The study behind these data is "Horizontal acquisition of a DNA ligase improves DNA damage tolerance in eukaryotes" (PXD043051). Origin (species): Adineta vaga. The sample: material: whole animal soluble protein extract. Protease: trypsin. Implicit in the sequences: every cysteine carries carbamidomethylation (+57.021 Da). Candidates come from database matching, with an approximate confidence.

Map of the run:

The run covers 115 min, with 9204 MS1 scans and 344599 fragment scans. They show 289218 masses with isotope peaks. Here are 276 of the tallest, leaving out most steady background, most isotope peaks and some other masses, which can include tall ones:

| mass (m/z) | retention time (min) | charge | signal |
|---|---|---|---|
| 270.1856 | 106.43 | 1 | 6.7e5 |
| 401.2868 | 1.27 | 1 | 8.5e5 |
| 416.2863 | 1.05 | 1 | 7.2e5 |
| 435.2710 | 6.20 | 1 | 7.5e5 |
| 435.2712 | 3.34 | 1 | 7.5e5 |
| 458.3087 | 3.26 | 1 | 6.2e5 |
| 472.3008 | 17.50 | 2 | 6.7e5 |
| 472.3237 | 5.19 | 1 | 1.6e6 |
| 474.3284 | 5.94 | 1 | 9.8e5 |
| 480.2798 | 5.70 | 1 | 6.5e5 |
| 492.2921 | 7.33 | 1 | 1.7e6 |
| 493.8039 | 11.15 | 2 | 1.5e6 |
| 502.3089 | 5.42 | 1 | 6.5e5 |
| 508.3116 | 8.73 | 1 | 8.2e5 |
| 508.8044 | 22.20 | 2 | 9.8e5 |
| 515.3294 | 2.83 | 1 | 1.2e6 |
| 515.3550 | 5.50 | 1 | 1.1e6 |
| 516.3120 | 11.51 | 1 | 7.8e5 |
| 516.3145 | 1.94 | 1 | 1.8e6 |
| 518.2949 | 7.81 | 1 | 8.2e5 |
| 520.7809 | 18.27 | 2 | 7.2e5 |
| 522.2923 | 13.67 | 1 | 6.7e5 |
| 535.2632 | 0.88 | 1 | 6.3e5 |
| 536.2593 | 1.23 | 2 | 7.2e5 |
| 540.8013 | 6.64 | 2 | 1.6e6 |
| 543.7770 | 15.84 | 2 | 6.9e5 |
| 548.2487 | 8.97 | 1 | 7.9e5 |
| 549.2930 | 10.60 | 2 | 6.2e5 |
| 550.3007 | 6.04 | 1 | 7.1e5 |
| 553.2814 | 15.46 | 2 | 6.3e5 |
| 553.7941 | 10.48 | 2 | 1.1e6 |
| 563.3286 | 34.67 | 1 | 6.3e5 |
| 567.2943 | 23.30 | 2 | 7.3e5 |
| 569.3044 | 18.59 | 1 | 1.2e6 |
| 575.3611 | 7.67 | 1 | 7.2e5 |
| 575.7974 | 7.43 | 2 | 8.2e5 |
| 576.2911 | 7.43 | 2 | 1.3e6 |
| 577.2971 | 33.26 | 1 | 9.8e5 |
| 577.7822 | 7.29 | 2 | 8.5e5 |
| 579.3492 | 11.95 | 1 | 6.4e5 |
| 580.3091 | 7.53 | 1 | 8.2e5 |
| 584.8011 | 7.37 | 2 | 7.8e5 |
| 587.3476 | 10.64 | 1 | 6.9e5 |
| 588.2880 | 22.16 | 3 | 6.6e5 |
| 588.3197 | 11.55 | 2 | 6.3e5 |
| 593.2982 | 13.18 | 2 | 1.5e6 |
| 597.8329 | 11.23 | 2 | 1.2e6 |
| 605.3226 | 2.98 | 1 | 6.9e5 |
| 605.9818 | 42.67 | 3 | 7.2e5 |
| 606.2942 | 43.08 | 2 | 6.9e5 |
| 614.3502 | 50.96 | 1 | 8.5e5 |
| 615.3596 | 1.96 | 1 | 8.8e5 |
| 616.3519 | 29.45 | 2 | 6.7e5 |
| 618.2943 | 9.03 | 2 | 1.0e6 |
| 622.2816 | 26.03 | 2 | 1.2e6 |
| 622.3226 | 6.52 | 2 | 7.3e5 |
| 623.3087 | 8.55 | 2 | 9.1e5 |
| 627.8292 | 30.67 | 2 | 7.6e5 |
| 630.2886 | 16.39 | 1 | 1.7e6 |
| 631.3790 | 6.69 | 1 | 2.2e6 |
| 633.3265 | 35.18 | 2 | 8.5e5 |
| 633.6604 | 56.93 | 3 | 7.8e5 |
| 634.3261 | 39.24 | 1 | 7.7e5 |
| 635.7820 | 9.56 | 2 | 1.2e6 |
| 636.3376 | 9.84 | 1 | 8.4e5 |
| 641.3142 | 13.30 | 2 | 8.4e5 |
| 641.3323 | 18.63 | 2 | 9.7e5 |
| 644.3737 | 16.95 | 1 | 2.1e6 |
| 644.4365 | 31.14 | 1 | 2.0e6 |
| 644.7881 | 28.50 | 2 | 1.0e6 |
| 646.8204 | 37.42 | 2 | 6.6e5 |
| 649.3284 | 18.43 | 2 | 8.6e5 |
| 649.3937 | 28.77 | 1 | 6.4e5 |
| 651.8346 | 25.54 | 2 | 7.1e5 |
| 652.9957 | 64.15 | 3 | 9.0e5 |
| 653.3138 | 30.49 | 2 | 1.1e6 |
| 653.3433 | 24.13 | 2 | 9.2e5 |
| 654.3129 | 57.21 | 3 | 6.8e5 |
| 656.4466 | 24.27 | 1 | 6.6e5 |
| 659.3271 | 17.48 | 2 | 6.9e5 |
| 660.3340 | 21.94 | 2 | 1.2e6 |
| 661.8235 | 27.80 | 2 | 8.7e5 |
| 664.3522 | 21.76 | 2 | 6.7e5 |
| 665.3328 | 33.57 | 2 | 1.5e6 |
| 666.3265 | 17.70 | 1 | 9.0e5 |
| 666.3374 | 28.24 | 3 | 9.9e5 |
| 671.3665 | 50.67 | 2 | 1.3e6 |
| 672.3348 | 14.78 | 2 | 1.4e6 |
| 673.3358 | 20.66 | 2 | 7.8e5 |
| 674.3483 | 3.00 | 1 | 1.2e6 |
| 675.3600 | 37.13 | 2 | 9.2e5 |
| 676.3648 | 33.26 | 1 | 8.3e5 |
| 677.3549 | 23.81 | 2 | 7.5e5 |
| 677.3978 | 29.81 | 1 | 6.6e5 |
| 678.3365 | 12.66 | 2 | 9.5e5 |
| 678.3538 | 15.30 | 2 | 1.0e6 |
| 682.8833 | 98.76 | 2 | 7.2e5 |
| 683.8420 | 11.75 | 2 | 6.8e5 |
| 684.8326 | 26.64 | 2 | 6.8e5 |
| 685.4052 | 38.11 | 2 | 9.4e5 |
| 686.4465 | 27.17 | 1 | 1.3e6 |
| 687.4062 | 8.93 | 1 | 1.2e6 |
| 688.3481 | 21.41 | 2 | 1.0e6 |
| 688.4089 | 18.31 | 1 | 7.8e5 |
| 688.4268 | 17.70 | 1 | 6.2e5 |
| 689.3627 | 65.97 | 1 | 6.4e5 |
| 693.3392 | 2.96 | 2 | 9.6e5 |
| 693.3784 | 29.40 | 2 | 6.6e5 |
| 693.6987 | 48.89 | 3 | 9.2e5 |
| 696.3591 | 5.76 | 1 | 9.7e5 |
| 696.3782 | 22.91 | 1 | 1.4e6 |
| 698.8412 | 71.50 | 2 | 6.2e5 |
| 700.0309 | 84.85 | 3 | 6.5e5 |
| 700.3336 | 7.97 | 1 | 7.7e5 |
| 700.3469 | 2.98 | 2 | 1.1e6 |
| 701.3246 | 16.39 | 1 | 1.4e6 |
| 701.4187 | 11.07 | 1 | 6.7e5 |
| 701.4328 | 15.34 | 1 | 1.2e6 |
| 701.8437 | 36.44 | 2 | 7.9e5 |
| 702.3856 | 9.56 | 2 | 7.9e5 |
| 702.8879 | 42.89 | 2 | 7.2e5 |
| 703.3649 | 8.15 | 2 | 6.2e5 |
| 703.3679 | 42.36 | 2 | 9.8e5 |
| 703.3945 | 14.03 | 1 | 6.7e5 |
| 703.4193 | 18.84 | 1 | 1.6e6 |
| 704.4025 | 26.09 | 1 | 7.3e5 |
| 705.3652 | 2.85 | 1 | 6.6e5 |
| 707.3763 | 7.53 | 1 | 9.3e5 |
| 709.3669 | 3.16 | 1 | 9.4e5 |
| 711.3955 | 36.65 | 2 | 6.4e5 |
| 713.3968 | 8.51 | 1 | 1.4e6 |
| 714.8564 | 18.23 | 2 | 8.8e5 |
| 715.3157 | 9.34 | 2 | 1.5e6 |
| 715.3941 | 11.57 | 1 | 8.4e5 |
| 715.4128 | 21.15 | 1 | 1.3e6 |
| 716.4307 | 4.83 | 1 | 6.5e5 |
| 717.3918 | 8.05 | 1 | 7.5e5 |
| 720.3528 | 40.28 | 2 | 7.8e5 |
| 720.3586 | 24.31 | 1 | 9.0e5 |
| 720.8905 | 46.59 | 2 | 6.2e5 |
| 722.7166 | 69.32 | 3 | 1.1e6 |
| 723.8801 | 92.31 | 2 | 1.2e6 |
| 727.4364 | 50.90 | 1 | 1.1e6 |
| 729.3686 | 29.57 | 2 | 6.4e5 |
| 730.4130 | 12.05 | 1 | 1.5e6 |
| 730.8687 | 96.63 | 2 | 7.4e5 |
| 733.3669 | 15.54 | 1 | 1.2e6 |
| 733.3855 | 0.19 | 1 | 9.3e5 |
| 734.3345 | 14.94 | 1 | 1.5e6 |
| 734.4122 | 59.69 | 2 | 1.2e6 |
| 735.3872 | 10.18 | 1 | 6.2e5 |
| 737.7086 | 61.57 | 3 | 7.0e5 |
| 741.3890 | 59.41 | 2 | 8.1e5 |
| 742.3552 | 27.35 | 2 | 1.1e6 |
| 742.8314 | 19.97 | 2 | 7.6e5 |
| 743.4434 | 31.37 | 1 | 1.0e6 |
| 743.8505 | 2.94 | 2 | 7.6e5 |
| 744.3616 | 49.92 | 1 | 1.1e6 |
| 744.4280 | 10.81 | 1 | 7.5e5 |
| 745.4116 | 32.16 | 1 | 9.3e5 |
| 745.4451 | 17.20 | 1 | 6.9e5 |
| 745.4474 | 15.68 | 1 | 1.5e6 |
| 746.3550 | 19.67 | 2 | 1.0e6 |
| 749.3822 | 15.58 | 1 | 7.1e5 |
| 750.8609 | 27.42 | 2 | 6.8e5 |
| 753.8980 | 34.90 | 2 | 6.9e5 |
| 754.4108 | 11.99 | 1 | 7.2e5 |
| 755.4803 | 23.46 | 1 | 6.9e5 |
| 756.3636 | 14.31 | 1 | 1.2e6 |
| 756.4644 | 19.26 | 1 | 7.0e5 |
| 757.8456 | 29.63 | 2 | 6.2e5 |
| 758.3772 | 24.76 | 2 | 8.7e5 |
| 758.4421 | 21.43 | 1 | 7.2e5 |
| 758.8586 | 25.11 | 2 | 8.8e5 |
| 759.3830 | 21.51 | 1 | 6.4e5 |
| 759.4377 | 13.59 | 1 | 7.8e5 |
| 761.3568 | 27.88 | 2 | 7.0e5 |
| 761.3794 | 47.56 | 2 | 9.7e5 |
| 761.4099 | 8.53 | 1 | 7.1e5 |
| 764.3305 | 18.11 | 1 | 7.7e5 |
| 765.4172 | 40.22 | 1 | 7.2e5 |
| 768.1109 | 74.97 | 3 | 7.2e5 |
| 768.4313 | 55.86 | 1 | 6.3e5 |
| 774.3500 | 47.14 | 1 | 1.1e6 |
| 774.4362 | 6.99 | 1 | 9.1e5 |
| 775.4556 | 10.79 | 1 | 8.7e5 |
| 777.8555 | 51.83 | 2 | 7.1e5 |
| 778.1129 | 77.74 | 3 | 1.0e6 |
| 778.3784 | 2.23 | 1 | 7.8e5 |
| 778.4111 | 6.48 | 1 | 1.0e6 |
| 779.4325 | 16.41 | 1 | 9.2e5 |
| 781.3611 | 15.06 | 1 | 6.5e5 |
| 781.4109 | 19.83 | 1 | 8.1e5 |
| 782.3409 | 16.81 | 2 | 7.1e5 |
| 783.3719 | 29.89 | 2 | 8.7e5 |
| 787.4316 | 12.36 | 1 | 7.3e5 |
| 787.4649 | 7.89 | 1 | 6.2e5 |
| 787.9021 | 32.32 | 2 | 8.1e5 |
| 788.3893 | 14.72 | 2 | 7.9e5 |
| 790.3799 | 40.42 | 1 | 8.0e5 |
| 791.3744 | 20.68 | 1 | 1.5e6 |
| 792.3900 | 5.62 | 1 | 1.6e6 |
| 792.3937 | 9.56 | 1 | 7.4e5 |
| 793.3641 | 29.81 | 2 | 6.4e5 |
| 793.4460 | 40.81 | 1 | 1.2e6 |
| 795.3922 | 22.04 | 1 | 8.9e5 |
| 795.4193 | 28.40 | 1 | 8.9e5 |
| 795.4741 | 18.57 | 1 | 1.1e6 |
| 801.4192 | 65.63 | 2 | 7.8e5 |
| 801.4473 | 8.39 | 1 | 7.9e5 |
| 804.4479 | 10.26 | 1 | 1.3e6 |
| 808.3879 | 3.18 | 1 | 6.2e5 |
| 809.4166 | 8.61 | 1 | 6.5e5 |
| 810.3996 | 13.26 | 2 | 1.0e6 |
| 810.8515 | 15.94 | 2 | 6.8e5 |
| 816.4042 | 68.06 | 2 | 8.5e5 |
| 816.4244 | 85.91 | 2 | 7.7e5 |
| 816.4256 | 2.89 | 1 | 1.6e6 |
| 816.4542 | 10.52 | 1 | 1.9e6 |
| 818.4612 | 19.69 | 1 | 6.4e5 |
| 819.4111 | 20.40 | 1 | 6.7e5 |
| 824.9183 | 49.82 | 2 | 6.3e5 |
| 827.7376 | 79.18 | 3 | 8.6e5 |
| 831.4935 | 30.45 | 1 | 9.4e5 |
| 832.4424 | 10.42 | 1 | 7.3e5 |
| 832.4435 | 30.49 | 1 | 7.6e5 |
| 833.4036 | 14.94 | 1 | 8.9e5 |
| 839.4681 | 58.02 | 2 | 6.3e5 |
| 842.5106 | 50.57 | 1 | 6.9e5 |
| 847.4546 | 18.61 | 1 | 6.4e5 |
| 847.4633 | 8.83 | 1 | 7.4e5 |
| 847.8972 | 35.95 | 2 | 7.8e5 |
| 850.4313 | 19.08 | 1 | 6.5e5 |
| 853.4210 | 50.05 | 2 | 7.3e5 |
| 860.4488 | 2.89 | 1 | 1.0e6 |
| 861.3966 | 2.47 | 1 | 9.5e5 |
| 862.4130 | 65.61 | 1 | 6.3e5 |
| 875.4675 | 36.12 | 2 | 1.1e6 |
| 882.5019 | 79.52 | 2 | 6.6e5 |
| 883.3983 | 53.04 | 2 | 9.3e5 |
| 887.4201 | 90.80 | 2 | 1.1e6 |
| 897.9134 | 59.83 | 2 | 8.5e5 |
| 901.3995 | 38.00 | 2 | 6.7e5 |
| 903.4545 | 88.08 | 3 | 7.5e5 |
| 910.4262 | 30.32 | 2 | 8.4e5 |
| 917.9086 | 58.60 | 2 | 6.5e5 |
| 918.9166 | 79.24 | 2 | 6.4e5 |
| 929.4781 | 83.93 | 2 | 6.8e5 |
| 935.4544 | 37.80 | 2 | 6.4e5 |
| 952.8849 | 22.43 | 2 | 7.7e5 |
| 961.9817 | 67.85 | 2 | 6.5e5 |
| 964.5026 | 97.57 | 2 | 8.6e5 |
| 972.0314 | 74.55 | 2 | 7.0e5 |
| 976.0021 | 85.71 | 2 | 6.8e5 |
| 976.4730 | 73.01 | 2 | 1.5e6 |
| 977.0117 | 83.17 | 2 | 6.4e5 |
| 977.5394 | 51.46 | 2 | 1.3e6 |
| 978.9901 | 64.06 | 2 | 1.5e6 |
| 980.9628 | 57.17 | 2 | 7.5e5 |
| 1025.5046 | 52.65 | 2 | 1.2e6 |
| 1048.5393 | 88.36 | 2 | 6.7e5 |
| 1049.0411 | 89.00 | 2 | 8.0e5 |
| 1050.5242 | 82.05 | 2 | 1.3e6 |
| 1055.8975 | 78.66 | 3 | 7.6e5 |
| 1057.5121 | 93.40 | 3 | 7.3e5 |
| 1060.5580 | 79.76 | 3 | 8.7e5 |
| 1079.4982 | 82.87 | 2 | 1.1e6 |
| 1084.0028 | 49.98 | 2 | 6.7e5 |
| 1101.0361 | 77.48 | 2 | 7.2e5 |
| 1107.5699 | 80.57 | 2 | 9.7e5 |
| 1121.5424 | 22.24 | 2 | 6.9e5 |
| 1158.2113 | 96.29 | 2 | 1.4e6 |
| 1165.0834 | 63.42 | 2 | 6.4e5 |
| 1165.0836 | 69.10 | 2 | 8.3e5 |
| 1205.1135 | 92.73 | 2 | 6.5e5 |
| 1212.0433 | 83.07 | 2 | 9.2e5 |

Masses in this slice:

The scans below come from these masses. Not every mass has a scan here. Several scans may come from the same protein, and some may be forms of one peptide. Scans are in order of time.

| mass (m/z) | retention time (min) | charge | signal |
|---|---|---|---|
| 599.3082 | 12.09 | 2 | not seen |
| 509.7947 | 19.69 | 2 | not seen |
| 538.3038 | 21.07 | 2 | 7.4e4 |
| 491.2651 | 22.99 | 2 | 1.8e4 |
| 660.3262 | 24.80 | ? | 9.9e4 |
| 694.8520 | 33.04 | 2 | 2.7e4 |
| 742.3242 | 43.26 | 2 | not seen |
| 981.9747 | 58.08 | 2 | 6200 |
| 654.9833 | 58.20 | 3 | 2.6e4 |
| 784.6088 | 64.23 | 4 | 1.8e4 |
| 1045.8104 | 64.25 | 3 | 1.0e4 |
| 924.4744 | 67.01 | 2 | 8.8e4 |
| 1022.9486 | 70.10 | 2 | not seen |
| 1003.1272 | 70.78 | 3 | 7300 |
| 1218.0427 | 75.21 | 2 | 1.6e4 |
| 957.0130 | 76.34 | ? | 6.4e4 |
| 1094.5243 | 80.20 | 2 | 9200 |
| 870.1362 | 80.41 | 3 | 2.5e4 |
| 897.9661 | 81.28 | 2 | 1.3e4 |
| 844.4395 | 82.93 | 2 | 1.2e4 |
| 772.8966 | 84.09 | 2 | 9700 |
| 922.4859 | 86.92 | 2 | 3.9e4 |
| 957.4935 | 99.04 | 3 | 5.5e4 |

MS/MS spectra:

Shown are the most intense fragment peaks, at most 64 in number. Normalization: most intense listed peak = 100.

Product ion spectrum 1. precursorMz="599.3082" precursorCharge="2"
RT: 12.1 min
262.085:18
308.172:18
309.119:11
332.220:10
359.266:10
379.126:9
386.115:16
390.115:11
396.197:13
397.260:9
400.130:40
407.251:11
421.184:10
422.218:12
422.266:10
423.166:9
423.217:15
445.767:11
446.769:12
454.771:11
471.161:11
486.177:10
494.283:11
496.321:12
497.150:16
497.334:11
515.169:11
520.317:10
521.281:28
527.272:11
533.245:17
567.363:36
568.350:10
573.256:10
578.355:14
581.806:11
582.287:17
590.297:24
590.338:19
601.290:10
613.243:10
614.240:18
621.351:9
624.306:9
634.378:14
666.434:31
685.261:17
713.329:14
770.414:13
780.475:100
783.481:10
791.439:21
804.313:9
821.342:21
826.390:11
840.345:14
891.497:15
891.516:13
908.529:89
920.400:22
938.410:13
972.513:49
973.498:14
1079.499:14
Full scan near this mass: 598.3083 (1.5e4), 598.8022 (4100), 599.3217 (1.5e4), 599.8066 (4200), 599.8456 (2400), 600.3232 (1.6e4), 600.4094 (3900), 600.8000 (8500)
Annotation: 780.475 = y7, 908.529 = y8, 400.130 = b3-H2O, 567.363 = y5, 666.434 = y6, 590.297 = prec-H2O++, 920.400 = b8-H2O, 821.342 = b7-H2O, 308.172 = int VAH, 262.085 = a2, 685.261 = b6-NH3, 891.497 = y8-NH3, 938.410 = b8, 422.218 = int NVAH, 496.321 = y4, 454.771 = y8++, 359.266 = y3, 613.243 = b5-H2O
Top hit: ECQNVAHVIK
Posterior probability: 0.99
Source protein: a variant or close relative of BTB domain-containing protein (XAT740_LOCUS19664, A0A814R393, Adineta ricciae)

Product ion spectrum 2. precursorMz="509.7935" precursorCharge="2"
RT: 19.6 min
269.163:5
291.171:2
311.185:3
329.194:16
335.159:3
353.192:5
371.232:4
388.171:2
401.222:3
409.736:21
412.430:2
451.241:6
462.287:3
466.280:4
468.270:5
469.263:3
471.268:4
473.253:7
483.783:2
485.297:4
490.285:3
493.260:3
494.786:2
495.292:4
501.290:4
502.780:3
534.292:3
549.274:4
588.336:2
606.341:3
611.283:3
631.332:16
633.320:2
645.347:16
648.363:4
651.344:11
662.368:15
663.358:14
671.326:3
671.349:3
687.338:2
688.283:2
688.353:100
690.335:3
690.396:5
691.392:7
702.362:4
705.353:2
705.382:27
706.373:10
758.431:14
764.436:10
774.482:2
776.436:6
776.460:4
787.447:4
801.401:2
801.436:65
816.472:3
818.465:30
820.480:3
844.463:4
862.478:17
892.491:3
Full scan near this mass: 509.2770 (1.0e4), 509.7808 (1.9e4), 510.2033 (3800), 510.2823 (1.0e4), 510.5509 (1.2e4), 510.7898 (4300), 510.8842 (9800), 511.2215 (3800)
Annotation: 688.353 = y6-NH3, 801.436 = y7-NH3, 818.465 = y7, 705.382 = y6, 409.736 = y7++, 631.332 = y5-NH3, 329.194 = y3, 468.270 = y4-NH3, 690.396 = b6, 353.192 = y6++, 466.280 = y8++, 648.363 = y5, 371.232 = b4, 844.463 = b8, 485.297 = y4, 787.447 = b7, 534.292 = b5, 401.222 = y7-NH3++, 311.185 = y3-H2O, 816.472 = a8
Top hit: SIIGYRPGR
Posterior probability: 0.99
Source protein: BTB domain-containing protein (XAT740_LOCUS19664, A0A814R393, Adineta ricciae)

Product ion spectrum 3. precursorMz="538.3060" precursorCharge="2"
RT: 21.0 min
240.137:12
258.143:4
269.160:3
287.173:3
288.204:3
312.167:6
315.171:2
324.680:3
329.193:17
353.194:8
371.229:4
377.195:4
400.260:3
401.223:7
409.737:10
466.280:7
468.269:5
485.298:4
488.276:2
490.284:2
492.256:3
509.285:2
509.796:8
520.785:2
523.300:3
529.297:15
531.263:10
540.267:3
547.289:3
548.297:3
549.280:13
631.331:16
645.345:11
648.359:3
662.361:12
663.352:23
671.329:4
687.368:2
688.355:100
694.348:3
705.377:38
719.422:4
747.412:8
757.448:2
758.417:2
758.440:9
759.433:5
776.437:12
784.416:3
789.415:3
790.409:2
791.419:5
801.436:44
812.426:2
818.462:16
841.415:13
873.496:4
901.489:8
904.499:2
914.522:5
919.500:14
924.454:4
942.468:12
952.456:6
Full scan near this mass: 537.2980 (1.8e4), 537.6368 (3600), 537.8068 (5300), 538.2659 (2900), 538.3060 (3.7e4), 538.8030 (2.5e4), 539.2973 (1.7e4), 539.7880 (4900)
Against scan 2, the neutral mass is about 57.03 Da heavier. Recurring here: scan 2's y3, y4, y5, y6, y6++, y7, y7++ and y8++. Shifted by that mass: that scan's b6 to 747.412 (b7 here), b8 to 901.489 (b9 here).
Annotation: 688.355 = y6-NH3, 801.436 = y7-NH3, 705.377 = y6, 329.193 = y3, 818.462 = y7, 631.331 = y5-NH3, 529.297 = prec-H2O++, 240.137 = b3-H2O, 409.737 = y7++, 353.194 = y6++, 901.489 = b9, 509.796 = y9++, 747.412 = b7, 466.280 = y8++, 401.223 = y7-NH3++, 312.167 = y3-NH3, 468.269 = y4-NH3, 914.522 = y8-NH3, 371.229 = b4, 377.195 = int GYR, 719.422 = a7, 258.143 = b3, 873.496 = a9, 485.298 = y4, 324.680 = y5++, 648.359 = y5
Top hit: GSIIGYRPGR
Posterior probability: 0.99
Source protein: BTB domain-containing protein (XAT740_LOCUS19664, A0A814R393, Adineta ricciae)

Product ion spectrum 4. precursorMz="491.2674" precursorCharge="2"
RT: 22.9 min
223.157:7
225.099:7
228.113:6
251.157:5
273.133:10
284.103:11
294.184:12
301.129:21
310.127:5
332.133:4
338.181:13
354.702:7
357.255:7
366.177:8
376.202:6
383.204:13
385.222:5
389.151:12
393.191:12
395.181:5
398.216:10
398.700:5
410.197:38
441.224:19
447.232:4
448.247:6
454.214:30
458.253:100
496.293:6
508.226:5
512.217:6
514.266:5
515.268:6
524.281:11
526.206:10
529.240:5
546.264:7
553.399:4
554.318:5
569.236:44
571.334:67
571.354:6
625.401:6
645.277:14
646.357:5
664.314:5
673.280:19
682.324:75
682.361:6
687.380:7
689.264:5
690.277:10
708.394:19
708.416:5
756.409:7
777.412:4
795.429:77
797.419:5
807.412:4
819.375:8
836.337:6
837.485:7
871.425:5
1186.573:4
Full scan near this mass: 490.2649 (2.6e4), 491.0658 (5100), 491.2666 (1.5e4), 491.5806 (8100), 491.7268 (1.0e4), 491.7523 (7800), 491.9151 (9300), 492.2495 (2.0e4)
Annotation: 458.253 = y3, 795.429 = y6, 571.334 = y4, 708.394 = y5, 441.224 = y3-NH3, 338.181 = int SHL, 393.191 = b4-H2O, 524.281 = b5, 398.216 = y6++, 354.702 = y5++, 777.412 = y6-H2O, 807.412 = b7
Top hit: SVSHLPWR
Posterior probability: 0.90
Source protein: Uncharacterized protein (XAT740_LOCUS47705, A0A816AU69, Adineta ricciae)

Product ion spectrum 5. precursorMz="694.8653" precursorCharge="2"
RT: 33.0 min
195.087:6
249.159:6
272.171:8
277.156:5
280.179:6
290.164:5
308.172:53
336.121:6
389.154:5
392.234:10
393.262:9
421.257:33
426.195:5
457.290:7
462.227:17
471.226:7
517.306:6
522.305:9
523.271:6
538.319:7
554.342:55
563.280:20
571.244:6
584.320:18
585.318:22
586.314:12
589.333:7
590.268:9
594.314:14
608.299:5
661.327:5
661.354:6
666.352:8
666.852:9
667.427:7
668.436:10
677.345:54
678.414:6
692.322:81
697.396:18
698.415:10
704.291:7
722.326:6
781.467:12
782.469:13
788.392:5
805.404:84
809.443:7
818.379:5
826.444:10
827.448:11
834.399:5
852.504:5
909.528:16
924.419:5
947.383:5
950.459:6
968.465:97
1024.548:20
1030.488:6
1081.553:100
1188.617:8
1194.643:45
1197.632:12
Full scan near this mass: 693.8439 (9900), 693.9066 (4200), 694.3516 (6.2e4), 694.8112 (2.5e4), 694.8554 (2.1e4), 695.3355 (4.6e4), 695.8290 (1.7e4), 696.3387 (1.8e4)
Annotation: 1081.553 = y9, 968.465 = y8, 805.404 = y7, 308.172 = b3, 1194.643 = y10, 421.257 = b4, 584.320 = b5, 393.262 = a4, 666.852 = y11++ M+1, 666.352 = y11++, 280.179 = a3, 195.087 = b2, 249.159 = int LY-CO, 950.459 = y8-H2O, 290.164 = b3-H2O, 277.156 = int LY
Top hit: GHILYNKEDATK
Posterior probability: 0.99
Source protein: protein disulfide-isomerase (JYZ213_LOCUS6866, A0A813US99, Adineta steineri)

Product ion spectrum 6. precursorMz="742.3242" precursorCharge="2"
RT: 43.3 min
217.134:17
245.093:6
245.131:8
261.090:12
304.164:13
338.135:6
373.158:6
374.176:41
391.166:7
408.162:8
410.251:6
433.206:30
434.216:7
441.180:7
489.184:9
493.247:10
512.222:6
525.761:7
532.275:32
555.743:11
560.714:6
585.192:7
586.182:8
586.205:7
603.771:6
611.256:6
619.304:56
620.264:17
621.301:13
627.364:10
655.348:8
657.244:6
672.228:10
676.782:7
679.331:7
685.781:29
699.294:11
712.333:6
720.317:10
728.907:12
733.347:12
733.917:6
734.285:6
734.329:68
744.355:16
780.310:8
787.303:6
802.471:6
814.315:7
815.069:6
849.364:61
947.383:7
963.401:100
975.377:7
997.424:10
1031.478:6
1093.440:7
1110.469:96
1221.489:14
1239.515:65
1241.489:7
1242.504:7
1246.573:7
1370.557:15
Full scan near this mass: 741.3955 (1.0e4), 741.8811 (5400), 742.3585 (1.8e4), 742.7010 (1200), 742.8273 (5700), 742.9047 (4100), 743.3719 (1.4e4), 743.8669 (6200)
Annotation: 963.401 = y8, 1110.469 = y9, 734.329 = y6, 1239.515 = y10, 849.364 = y7, 619.304 = y5, 374.176 = b3, 532.275 = y4, 433.206 = y3, 685.781 = y11++, 217.134 = a2, 620.264 = y10++, 1370.557 = y11, 1221.489 = y10-H2O, 304.164 = y2, 261.090 = int ME, 555.743 = y9++, 408.162 = int MEF, 245.131 = b2, 1093.440 = y9-NH3, 676.782 = y11-H2O++, 611.256 = y10-H2O++
Top hit: IMEFNDDSVEER
Posterior probability: 0.99
Source protein: phosphorylase kinase (EDS130_LOCUS15681, A0A813TJR8, Adineta ricciae)

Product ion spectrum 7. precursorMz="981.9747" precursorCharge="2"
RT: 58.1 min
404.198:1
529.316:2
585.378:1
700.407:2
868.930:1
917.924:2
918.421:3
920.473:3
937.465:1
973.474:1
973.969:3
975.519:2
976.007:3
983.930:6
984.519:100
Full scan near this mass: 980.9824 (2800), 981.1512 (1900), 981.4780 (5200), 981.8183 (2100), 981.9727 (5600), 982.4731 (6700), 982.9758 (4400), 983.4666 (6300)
Annotation: 918.421 = y15++ M+1, 700.407 = b6, 917.924 = y15++, 585.378 = b5, 973.474 = prec-NH3++, 404.198 = y3
Top hit: KPFIVDFHATWCGPCK
Posterior probability: 0.90
Source protein: Thioredoxin domain-containing protein (BJG266_LOCUS15893, A0A815PLM8, Adineta steineri)

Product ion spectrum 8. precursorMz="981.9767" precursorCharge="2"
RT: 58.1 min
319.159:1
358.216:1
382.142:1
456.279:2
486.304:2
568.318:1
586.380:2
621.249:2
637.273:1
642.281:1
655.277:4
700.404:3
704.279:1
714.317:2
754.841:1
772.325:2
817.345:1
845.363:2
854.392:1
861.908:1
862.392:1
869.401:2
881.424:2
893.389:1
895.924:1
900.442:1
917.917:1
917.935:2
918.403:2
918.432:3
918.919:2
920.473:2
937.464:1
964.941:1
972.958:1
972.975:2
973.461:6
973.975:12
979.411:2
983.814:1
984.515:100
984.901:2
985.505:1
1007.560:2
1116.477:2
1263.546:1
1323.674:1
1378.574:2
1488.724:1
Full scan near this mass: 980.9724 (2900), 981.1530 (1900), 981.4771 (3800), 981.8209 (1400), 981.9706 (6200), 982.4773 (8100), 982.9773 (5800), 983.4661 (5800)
Annotation: 984.515 = b8, 973.461 = prec-NH3++, 700.404 = b6, 1378.574 = y11, 869.401 = y14++, 621.249 = y5, 979.411 = y8, 1116.477 = y9, 486.304 = b4, 1263.546 = y10, 358.216 = int PFI, 917.917 = y15++, 972.958 = prec-H2O++
Top hit: KPFIVDFHATWCGPCK
Posterior probability: 0.99
Source protein: Thioredoxin domain-containing protein (BJG266_LOCUS15893, A0A815PLM8, Adineta steineri)

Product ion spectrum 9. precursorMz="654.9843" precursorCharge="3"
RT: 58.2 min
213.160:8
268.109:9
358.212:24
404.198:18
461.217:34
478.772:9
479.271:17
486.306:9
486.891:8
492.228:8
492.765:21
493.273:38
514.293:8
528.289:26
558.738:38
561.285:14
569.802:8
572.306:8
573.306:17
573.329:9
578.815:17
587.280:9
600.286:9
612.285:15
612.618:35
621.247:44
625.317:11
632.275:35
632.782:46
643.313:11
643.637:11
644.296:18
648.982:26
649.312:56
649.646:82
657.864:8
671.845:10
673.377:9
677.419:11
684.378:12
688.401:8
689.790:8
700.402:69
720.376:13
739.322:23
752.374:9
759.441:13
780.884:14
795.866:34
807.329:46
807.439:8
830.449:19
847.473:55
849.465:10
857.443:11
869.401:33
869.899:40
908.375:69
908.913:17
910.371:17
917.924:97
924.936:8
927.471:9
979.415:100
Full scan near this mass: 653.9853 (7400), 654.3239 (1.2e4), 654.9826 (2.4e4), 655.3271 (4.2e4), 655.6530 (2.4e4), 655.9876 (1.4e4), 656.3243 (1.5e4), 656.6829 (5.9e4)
Same neutral mass as scan 7, in a different charge state and at about the same time. Recurring here: that scan's b6, y3 and y15++.
Annotation: 979.415 = y8, 917.924 = y15++, 649.646 = prec-NH3+++ M+1, 908.375 = y7, 700.402 = b6, 649.312 = prec-NH3+++, 847.473 = b7, 632.782 = y10++ M+1, 807.329 = y6, 621.247 = y5, 869.899 = y14++ M+1, 558.738 = y9++, 632.275 = y10++, 461.217 = y4, 795.866 = y13++, 869.401 = y14++, 648.982 = prec-H2O+++, 528.289 = b9++, 358.212 = int PFI, 739.322 = y12++, 492.765 = b8++, 830.449 = b7-NH3, 404.198 = y3, 578.815 = b10++, 908.913 = b15++, 612.285 = y15+++, 671.845 = b11++, 486.306 = b4, 572.306 = int PFIVD, 569.802 = b10-H2O++, 213.160 = int IV, 689.790 = y11++
Top hit: KPFIVDFHATWCGPCK
Posterior probability: 0.99
Source protein: Thioredoxin domain-containing protein (BJG266_LOCUS15893, A0A815PLM8, Adineta steineri)

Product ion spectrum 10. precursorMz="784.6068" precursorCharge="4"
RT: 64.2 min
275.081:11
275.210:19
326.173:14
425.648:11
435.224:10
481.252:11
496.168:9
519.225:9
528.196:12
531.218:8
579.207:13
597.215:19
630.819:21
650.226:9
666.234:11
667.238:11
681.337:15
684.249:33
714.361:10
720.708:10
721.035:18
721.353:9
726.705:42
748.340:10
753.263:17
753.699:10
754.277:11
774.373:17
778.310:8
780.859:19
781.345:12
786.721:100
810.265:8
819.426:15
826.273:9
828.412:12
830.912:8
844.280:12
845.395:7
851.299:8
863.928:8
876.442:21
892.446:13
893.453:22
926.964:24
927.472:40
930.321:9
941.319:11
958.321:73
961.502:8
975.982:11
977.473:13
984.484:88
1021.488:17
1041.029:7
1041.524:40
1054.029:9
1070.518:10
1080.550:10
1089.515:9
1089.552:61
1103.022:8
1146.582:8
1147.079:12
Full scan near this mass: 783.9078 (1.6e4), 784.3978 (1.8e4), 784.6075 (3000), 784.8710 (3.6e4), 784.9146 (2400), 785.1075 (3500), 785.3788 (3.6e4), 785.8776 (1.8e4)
Annotation: 984.484 = y17++, 958.321 = b8, 1089.552 = y19++, 726.705 = y19+++, 927.472 = y16++ M+1, 684.249 = b6, 926.964 = y16++, 876.442 = y15++, 597.215 = b5, 275.210 = y2, 819.426 = y14++, 326.173 = int PLD, 579.207 = b5-H2O, 1147.079 = y20++ M+1, 844.280 = b7, 481.252 = y8++, 666.234 = b6-H2O, 275.081 = int CN, 975.982 = y17-NH3++, 1080.550 = y19-H2O++, 435.224 = int SSFL, 826.273 = b7-H2O, 496.168 = b4, 1146.582 = y20++, 961.502 = y8, 1041.029 = y18++
Top hit: MCGFTSCNPLDTNSSFLIENKDDDVKK
Posterior probability: 0.90
Source protein: Anamorsin homolog (BJG266_LOCUS12299, A0A819KP95, Adineta steineri)

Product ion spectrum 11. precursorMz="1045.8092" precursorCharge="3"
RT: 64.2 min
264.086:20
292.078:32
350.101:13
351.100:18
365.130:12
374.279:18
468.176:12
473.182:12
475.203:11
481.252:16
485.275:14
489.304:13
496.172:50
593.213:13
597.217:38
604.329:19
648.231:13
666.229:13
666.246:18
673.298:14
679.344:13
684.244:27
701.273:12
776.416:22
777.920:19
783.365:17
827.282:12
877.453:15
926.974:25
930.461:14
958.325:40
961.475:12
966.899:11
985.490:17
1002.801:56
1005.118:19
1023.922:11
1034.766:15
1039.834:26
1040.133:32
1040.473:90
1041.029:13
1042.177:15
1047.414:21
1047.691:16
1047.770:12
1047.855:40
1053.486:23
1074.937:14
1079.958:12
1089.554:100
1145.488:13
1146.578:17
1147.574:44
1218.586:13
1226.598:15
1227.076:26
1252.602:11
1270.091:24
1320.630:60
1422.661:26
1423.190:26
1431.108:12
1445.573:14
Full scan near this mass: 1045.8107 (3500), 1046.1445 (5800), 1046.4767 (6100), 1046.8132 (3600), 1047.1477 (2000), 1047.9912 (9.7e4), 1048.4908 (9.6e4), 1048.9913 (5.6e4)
Same neutral mass as scan 10, in a different charge state and at about the same time. Shared peaks include that scan's b5, b6, b8, y8++, y16++, y18++, y19++ and y20++.
Annotation: 1089.554 = y19++, 1040.473 = prec-NH3+++ M+1, 1320.630 = y23++, 496.172 = b4, 958.325 = b8, 597.217 = b5, 292.078 = b2, 1040.133 = prec-NH3+++, 684.244 = b6, 1422.661 = y25++, 926.974 = y16++, 1270.091 = y22++, 264.086 = a2, 604.329 = y5, 374.279 = y3, 1146.578 = y20++, 481.252 = y8++, 1226.598 = y21++, 485.275 = int IENK, 666.229 = b6-H2O, 489.304 = y4, 1041.029 = y18++, 1431.108 = b25++, 365.130 = int CGF, 468.176 = a4
Top hit: MCGFTSCNPLDTNSSFLIENKDDDVKK
Posterior probability: 0.99
Source protein: Anamorsin homolog (BJG266_LOCUS12299, A0A819KP95, Adineta steineri)

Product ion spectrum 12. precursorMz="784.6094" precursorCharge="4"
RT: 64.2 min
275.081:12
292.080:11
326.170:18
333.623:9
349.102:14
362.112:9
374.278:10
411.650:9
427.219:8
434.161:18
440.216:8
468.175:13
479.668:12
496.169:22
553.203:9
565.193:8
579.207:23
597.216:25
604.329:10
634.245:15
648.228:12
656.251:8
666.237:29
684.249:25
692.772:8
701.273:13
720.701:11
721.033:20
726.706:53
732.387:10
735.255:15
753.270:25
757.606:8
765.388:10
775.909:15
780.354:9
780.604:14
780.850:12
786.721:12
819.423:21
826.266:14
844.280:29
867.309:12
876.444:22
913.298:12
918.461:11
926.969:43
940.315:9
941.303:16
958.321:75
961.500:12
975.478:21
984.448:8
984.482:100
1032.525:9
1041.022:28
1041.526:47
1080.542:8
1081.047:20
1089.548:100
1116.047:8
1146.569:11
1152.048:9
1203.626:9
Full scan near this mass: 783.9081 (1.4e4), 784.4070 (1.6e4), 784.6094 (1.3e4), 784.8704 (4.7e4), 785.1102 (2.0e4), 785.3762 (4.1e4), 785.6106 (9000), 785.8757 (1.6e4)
The same neutral mass as scan 11, in a different charge state and at about the same time. Shared peaks include scan 11's b6, b8, y3, y5, y16++, y18++, y19++ and y20++.
Annotation: 1089.548 = y19++, 984.482 = y17++, 958.321 = b8, 726.706 = y19+++, 1041.526 = y18++ M+1, 926.969 = y16++, 666.237 = b6-H2O, 844.280 = b7, 1041.022 = y18++, 597.216 = b5, 684.249 = b6, 579.207 = b5-H2O, 876.444 = y15++, 496.169 = b4, 819.423 = y14++, 975.478 = y17-H2O++, 1081.047 = y19-NH3++, 326.170 = int PLD, 941.303 = b8-NH3, 775.909 = y13++, 780.604 = prec-NH3++++ M+1, 826.266 = b7-H2O, 349.102 = b3, 468.175 = a4, 780.850 = prec-NH3++++ M+2, 275.081 = int CN, 961.500 = y8, 1146.569 = y20++, 292.080 = b2, 918.461 = y16-NH3++, 604.329 = y5, 374.278 = y3, 732.387 = y12++, 1032.525 = y18-NH3++, 940.315 = b8-H2O, 780.354 = prec-NH3++++, 362.112 = int SCN, 1203.626 = y10, 427.219 = int PLDT, 656.251 = a6, 440.216 = int NPLD, 1080.542 = y19-H2O++
Top hit: MCGFTSCNPLDTNSSFLIENKDDDVKK
Posterior probability: 0.99
Source protein: Anamorsin homolog (BJG266_LOCUS12299, A0A819KP95, Adineta steineri)

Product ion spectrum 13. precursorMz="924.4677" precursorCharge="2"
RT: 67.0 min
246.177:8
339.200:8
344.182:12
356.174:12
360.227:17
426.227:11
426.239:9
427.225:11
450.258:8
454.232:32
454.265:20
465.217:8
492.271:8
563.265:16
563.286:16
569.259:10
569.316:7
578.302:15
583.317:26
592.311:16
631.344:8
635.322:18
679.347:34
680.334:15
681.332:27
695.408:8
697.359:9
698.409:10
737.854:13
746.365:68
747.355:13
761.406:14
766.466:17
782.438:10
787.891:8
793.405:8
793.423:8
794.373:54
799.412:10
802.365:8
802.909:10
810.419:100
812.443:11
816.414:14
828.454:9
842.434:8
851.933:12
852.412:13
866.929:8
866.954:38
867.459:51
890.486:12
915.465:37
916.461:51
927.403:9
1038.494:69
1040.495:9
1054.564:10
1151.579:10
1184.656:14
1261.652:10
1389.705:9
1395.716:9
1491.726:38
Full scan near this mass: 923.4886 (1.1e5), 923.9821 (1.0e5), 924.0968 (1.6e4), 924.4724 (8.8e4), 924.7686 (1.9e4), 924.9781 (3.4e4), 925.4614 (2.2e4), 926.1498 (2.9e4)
Annotation: 810.419 = y14++, 1038.494 = y9, 746.365 = y13++, 794.373 = y7, 867.459 = y15++ M+1, 866.954 = y15++, 1491.726 = y13, 915.465 = prec-H2O++, 679.347 = y6, 454.232 = int PENI, 583.317 = b5, 454.265 = b4, 360.227 = y3, 592.311 = y5, 680.334 = b6-NH3, 737.854 = y13-NH3++, 1151.579 = y10, 1054.564 = b9, 697.359 = b6, 246.177 = y2, 339.200 = b3-H2O, 793.405 = b7-NH3
Top hit: DLKPENILMDSTMNVK
Posterior probability: 0.35
Lower-ranked matches: DIKPENILMDSTMNVK 0.35; DLKPENILMDATM(ox)NVK 0.30
Source protein: phosphorylase kinase (EDS130_LOCUS15681, A0A813TJR8, Adineta ricciae), if the peptide is right

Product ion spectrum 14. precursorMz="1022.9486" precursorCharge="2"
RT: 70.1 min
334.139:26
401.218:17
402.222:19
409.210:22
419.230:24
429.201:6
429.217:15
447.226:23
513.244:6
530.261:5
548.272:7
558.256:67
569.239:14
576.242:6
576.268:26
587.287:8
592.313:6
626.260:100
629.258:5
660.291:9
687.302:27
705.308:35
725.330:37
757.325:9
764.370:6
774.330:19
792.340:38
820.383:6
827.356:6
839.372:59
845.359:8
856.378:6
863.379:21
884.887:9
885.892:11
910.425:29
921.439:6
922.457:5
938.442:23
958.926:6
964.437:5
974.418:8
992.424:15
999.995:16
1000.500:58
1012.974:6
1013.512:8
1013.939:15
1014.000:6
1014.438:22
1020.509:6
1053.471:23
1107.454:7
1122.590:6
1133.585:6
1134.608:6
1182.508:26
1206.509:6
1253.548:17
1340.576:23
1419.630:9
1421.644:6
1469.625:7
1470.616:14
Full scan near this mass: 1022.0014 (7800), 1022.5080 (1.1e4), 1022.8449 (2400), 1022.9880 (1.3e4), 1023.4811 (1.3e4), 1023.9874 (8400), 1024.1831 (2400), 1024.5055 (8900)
Annotation: 626.260 = y5, 558.256 = b5-H2O, 839.372 = y7, 792.340 = b7, 725.330 = y6, 705.308 = b6, 687.302 = b6-H2O, 334.139 = b3, 576.268 = b5, 1182.508 = y10, 419.230 = a4, 447.226 = b4, 938.442 = y8, 1340.576 = y12, 1053.471 = y9, 409.210 = y3, 1014.438 = prec-NH3++, 863.379 = b8, 774.330 = b7-H2O, 1253.548 = y11, 992.424 = b9, 429.217 = b4-H2O, 1013.939 = prec-H2O++, 569.239 = y4, 884.887 = y16++, 1419.630 = b13, 845.359 = b8-H2O, 974.418 = b9-H2O, 1469.625 = y13, 548.272 = a5, 1107.454 = b10, 1206.509 = b11, 856.378 = y15++, 429.201 = int GLEE
Top hit: EFGLEESAEDVNVGCFDK
Posterior probability: 0.99
Source protein: protein disulfide-isomerase (JYZ213_LOCUS6866, A0A813US99, Adineta steineri)

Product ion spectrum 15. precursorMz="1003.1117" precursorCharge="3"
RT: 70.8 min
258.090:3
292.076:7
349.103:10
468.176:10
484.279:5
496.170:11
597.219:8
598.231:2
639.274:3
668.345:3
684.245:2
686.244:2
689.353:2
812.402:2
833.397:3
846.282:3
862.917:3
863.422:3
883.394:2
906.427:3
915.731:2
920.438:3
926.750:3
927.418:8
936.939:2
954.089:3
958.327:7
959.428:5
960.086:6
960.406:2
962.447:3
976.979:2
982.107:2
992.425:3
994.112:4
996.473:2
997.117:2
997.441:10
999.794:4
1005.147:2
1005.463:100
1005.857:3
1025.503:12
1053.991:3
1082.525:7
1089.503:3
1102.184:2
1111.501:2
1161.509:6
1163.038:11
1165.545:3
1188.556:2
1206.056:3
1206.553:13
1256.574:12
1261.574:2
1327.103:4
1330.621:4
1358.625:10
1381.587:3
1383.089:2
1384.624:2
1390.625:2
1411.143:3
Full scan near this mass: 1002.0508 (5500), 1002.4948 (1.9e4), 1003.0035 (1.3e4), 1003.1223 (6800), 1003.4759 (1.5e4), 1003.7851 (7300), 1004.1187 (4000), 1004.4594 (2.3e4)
Against scan 10, the neutral mass is about 128.08 Da lighter. Shared peaks include that scan's b4, b5, b6 and b8. Shifted by that mass, divided by the ion's charge: that scan's y15++ to 812.402 (y14++ here), y16++ to 862.917 (y15++ here), y17++ to 920.438 (y16++ here), y18++ to 976.979 (y17++ here), y19++ to 1025.503 (y18++ here).
Annotation: 1025.503 = y18++, 1256.574 = y22++, 496.170 = b4, 468.176 = a4, 997.441 = prec-NH3+++, 1358.625 = y24++, 349.103 = b3, 597.219 = b5, 292.076 = b2, 1082.525 = y19++, 958.327 = b8, 959.428 = y25+++, 863.422 = y15++ M+1, 833.397 = y7, 1206.056 = y21++, 920.438 = y16++, 962.447 = y8, 668.345 = y11++, 862.917 = y15++, 1381.587 = b24++, 684.245 = b6, 997.117 = prec-H2O+++, 976.979 = y17++, 812.402 = y14++
Top hit: MCGFTSCNPLDTNSSFLIENKDDDVK
Posterior probability: 0.99
Source protein: Anamorsin homolog (BJG266_LOCUS12299, A0A819KP95, Adineta steineri)

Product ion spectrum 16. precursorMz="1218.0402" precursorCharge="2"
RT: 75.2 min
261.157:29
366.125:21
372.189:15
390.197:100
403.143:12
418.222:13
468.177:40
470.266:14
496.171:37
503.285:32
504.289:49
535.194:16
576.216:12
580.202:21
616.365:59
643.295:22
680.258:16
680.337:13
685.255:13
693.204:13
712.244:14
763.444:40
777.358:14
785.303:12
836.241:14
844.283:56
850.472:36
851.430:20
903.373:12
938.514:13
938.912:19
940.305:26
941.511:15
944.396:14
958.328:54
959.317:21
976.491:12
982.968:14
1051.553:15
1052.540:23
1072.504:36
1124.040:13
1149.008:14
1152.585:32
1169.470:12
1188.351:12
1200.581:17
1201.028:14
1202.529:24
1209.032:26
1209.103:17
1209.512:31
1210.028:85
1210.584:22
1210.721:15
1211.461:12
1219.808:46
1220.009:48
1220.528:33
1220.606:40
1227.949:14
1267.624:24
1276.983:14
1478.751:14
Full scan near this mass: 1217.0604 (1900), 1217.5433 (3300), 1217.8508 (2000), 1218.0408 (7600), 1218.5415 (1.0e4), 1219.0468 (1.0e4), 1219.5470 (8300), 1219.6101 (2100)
Against scan 15, this peptide measures about 572.25 Da lighter. Shared peaks include scan 15's b4 and b8. Shifted by that mass, divided by the ion's charge: that scan's y7 to 261.157 (y2 here), y8 to 390.197 (y3 here), y24++ to 1072.504 (y19++ here).
Annotation: 390.197 = y3, 616.365 = y5, 844.283 = b7, 958.328 = b8, 763.444 = y6, 468.177 = a4, 496.171 = b4, 850.472 = y7, 1072.504 = y19++, 1152.585 = y10, 503.285 = y4, 261.157 = y2, 940.305 = b8-H2O, 1209.032 = prec-H2O++, 1267.624 = y11, 372.189 = y3-H2O, 1051.553 = y9, 470.266 = int LIEN
Top hit: MCGFTSCNPLDTNSSFLIENK
Posterior probability: 0.99
Source protein: Anamorsin homolog (BJG266_LOCUS12299, A0A819KP95, Adineta steineri)

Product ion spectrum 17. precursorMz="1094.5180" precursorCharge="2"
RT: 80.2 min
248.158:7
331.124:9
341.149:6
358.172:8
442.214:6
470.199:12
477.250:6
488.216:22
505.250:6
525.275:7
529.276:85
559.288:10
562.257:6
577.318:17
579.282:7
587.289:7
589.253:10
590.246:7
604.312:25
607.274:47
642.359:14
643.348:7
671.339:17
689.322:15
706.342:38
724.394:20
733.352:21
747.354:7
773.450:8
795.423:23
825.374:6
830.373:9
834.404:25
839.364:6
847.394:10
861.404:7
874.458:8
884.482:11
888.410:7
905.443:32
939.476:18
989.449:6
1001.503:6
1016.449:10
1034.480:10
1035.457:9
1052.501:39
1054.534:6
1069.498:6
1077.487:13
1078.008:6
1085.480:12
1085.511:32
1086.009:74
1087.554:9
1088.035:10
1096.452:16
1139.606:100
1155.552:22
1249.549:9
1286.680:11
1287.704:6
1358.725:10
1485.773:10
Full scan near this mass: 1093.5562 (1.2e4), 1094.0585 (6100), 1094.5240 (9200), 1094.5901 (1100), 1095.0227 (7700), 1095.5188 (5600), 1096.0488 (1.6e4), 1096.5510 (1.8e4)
Annotation: 1086.009 = prec-NH3++, 1085.511 = prec-H2O++, 604.312 = b6, 795.423 = y7, 1155.552 = y11, 488.216 = b5-NH3, 733.352 = b7, 724.394 = y6, 939.476 = y9, 577.318 = y5, 1016.449 = b9-NH3, 847.394 = b8, 1249.549 = b11, 830.373 = b8-NH3, 331.124 = int DGSA, 358.172 = b4, 248.158 = y2, 587.289 = b6-NH3, 341.149 = b4-NH3
Top hit: QGATFVENWTDGSAFTDITK
Posterior probability: 0.99
Source protein: Protein kinase domain-containing protein (EDS130_LOCUS8154, A0A813XD54, Adineta ricciae)

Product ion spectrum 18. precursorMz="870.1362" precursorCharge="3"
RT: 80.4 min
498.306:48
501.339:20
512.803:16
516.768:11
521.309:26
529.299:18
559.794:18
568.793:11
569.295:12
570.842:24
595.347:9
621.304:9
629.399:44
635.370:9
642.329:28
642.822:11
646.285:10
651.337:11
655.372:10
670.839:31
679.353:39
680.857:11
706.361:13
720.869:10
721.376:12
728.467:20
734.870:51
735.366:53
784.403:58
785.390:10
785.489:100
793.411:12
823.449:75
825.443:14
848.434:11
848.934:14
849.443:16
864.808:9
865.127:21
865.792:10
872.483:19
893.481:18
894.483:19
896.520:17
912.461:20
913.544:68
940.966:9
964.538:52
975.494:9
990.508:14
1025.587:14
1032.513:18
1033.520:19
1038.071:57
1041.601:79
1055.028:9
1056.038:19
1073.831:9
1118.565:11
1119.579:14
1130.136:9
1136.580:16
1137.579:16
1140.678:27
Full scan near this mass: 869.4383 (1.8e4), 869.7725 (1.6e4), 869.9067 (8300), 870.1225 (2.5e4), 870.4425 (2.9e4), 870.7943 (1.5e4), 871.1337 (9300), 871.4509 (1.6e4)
Annotation: 785.489 = y7, 1041.601 = y9, 823.449 = b7, 913.544 = y8, 784.403 = b14++, 735.366 = b13++ M+1, 734.870 = b13++, 498.306 = b4, 670.839 = b12++, 642.329 = b11++, 1140.678 = y10, 521.309 = y9++, 570.842 = y10++, 728.467 = y6, 912.461 = b16++, 893.481 = y16++, 559.794 = b10-H2O++, 896.520 = y8-NH3, 1137.579 = b10 M+1, 1136.580 = b10, 849.443 = b15++ M+2, 990.508 = b9-NH3, 848.934 = b15++ M+1, 569.295 = b10++ M+1, 848.434 = b15++, 568.793 = b10++, 1118.565 = b10-H2O, 646.285 = int PSEFGQ, 940.966 = b17++
Top hit: VELRPPMPSEFGQVQQGLQQIVK
Posterior probability: 0.99
Source protein: a variant or close relative of BTB domain-containing protein (XAT740_LOCUS19664, A0A814R393, Adineta ricciae)

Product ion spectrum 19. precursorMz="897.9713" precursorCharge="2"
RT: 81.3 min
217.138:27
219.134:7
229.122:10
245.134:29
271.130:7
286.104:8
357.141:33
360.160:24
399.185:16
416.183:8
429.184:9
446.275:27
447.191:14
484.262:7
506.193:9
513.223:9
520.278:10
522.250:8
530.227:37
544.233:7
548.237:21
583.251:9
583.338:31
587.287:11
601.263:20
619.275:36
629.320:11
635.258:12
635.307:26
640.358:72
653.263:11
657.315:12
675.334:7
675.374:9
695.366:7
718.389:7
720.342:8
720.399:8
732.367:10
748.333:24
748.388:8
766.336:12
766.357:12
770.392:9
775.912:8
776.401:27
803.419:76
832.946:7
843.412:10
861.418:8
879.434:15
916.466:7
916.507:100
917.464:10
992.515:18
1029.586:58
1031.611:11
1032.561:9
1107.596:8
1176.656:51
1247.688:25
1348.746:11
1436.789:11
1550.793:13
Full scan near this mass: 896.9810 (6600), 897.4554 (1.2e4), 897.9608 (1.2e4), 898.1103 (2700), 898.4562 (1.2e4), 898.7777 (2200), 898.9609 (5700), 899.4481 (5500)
Annotation: 916.507 = y7, 803.419 = y6, 640.358 = y5, 1029.586 = y8, 1176.656 = y9, 530.227 = b5-H2O, 619.275 = b6, 583.338 = y4, 245.134 = b2, 446.275 = y3, 217.138 = a2, 1247.688 = y10, 360.160 = b3, 748.333 = b7-H2O, 548.237 = b5, 601.263 = b6-H2O, 992.515 = b9, 879.434 = b8, 447.191 = b4, 1550.793 = y13, 766.336 = b7, 1348.746 = y11, 429.184 = b4-H2O, 861.418 = b8-H2O, 775.912 = y13++, 718.389 = y12++, 675.334 = b12++, 544.233 = int YGHW
Top hit: MIDSTAFLLYGHWIK
Posterior probability: 0.99
Source protein: phosphorylase kinase (EDS130_LOCUS15681, A0A813TJR8, Adineta ricciae)

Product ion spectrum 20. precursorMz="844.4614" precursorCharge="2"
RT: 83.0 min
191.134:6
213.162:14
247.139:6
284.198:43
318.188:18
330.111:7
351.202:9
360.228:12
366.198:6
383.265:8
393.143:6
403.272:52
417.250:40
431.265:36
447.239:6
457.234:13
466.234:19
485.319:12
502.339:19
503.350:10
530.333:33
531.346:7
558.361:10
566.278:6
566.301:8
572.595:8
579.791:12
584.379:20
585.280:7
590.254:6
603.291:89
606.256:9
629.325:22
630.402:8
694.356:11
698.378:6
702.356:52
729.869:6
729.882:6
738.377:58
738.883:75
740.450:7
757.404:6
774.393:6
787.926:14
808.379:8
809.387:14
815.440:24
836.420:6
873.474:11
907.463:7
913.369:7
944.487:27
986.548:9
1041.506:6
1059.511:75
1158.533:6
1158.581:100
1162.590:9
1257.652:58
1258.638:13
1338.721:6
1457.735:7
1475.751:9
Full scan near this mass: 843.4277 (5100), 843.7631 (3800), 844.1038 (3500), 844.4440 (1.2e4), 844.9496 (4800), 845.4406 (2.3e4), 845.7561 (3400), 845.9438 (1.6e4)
Annotation: 1158.581 = y10, 603.291 = y5, 738.883 = y13++ M+1, 1059.511 = y9, 1257.652 = y11, 738.377 = y13++, 702.356 = y6, 403.272 = a4, 284.198 = b3, 417.250 = int VAFV, 431.265 = b4, 530.333 = b5, 944.487 = y8, 815.440 = y7, 629.325 = y11++, 502.339 = a5, 466.234 = y4, 787.926 = y14++, 213.162 = b2, 579.791 = y10++, 873.474 = b8, 694.356 = y12-NH3++, 1475.751 = y13, 986.548 = b9, 351.202 = y3, 1457.735 = y13-H2O, 585.280 = y5-H2O, 729.869 = y13-NH3++, 1041.506 = y9-H2O
Top hit: LVAFVVDELVHDGFK
Posterior probability: 0.99
Source protein: BTB domain-containing protein (XAT740_LOCUS19664, A0A814R393, Adineta ricciae)

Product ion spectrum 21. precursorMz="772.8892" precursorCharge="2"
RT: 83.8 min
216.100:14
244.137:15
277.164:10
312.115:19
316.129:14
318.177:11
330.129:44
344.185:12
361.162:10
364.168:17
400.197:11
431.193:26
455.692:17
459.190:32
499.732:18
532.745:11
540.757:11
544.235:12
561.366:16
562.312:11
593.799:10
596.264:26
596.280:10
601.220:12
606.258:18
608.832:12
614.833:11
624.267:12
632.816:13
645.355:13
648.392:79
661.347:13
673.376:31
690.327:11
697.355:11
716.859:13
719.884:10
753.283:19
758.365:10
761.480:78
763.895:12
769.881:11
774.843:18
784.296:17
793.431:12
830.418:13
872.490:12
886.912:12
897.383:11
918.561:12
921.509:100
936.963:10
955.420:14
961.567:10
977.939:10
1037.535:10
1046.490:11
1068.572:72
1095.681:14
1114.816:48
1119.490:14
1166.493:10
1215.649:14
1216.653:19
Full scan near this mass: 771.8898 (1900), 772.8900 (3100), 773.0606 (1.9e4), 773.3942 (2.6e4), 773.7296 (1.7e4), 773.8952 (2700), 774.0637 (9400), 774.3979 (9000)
Annotation: 921.509 = y8, 648.392 = y6, 761.480 = y7, 1068.572 = y9, 330.129 = b3, 459.190 = b4-H2O, 312.115 = b3-H2O, 1216.653 = y10 M+1, 606.258 = b5-H2O, 784.296 = b6, 561.366 = y5, 1215.649 = y10, 624.267 = b5, 763.895 = prec-H2O++, 897.383 = b7
Top hit: EAEFFCISSLITK
Posterior probability: 0.99
Source protein: a variant or close relative of BTB domain-containing protein (XAT740_LOCUS19664, A0A814R393, Adineta ricciae)

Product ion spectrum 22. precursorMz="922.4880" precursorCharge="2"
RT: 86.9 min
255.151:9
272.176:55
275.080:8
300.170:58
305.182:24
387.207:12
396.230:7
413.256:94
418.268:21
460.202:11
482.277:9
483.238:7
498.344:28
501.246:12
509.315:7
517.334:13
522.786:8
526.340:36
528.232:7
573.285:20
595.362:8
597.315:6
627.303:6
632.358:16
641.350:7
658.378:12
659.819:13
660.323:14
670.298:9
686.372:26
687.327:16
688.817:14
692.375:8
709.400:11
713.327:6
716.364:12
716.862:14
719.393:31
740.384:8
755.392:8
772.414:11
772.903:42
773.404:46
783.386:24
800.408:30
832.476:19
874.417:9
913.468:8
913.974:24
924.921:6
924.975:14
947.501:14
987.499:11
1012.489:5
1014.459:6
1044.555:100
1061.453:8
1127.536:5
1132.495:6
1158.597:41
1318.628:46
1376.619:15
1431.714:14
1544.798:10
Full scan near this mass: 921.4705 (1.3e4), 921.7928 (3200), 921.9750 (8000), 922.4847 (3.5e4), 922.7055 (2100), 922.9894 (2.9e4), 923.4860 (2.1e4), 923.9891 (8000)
Annotation: none
Top hit: unidentified

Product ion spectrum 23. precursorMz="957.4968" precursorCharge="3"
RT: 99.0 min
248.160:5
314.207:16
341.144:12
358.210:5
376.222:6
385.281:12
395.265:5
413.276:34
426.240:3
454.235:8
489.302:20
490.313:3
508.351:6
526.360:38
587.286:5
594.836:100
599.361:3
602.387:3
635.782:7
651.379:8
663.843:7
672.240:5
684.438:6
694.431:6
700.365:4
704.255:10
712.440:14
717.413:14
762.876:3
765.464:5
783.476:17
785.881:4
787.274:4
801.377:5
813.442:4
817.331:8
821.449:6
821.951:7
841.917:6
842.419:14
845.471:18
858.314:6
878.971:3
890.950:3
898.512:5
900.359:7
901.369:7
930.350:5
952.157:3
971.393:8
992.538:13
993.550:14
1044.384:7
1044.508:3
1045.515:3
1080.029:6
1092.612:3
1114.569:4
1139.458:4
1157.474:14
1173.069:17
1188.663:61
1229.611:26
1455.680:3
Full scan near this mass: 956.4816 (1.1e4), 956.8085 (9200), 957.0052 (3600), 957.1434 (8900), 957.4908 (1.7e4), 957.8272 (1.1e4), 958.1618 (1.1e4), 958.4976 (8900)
Annotation: 526.360 = b5, 413.276 = b4, 1229.611 = y21++, 489.302 = y4, 1173.069 = y20++, 783.476 = b7, 314.207 = b3, 712.440 = b6, 341.144 = int PEN, 385.281 = a4, 694.431 = b6-H2O, 508.351 = b5-H2O, 376.222 = y3, 1080.029 = y19++, 358.210 = y3-H2O, 395.265 = b4-H2O, 898.512 = b8, 248.160 = y2, 765.464 = b7-H2O, 1044.508 = y18++
Top hit: SILVIWADDVDPENLPVFQETLQTK
Posterior probability: 0.90
Source protein: Anamorsin homolog (BJG266_LOCUS12299, A0A819KP95, Adineta steineri)

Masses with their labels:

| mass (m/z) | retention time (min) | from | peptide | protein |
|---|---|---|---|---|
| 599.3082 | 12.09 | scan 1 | ECQNVAHVIK | a variant or close relative of BTB domain-containing protein (A0A814R393) |
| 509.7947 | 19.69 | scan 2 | SIIGYRPGR | BTB domain-containing protein (A0A814R393) |
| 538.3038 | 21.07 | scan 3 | GSIIGYRPGR | BTB domain-containing protein (A0A814R393) |
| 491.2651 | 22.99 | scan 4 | SVSHLPWR | Uncharacterized protein (A0A816AU69) |
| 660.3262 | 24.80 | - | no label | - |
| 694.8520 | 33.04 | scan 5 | GHILYNKEDATK | protein disulfide-isomerase (A0A813US99) |
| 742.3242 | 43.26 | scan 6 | IMEFNDDSVEER | phosphorylase kinase (A0A813TJR8) |
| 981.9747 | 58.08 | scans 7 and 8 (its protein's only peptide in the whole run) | KPFIVDFHATWCGPCK | Thioredoxin domain-containing protein (A0A815PLM8) (rests on one peptide) |
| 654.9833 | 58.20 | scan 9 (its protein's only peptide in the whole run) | KPFIVDFHATWCGPCK | Thioredoxin domain-containing protein (A0A815PLM8) (rests on one peptide) |
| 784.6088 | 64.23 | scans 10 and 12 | MCGFTSCNPLDTNSSFLIENKDDDVKK | Anamorsin homolog (A0A819KP95) |
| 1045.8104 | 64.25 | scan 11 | MCGFTSCNPLDTNSSFLIENKDDDVKK | Anamorsin homolog (A0A819KP95) |
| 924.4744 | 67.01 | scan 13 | DLKPENILMDSTMNVK (only a guess) | phosphorylase kinase (A0A813TJR8), if the peptide is right |
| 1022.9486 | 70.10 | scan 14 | EFGLEESAEDVNVGCFDK | protein disulfide-isomerase (A0A813US99) |
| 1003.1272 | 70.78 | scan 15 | MCGFTSCNPLDTNSSFLIENKDDDVK | Anamorsin homolog (A0A819KP95) |
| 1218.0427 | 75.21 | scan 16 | MCGFTSCNPLDTNSSFLIENK | Anamorsin homolog (A0A819KP95) |
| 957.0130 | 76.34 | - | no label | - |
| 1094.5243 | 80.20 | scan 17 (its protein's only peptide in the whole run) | QGATFVENWTDGSAFTDITK | Protein kinase domain-containing protein (A0A813XD54) (rests on one peptide) |
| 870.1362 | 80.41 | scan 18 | VELRPPMPSEFGQVQQGLQQIVK | a variant or close relative of BTB domain-containing protein (A0A814R393) |
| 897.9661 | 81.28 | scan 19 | MIDSTAFLLYGHWIK | phosphorylase kinase (A0A813TJR8) |
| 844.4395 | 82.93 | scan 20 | LVAFVVDELVHDGFK | BTB domain-containing protein (A0A814R393) |
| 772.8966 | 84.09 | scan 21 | EAEFFCISSLITK | a variant or close relative of BTB domain-containing protein (A0A814R393) |
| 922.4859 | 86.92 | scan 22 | no label | - |
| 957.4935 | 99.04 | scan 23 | SILVIWADDVDPENLPVFQETLQTK | Anamorsin homolog (A0A819KP95) |

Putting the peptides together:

- Scans 1, 2, 3, 18, 20 and 21: 6 peptides of BTB domain-containing protein (XAT740_LOCUS19664, A0A814R393, Adineta ricciae) or of its close relatives.
- Scans 5 and 14: 2 peptides of protein disulfide-isomerase (JYZ213_LOCUS6866, A0A813US99, Adineta steineri). These scans cover residues 25-36 and 678-695 of its 853 residues.
- Scans 6 and 19: 2 peptides of phosphorylase kinase (EDS130_LOCUS15681, A0A813TJR8, Adineta ricciae). These scans cover residues 52-63 and 340-354 of its 393 residues. Scan 13 may belong here too.
- Scans 10, 11, 12, 15, 16 and 23: 4 peptides of Anamorsin homolog (BJG266_LOCUS12299, A0A819KP95, Adineta steineri). These scans cover residues 10-34 and 109-135 of its 279 residues.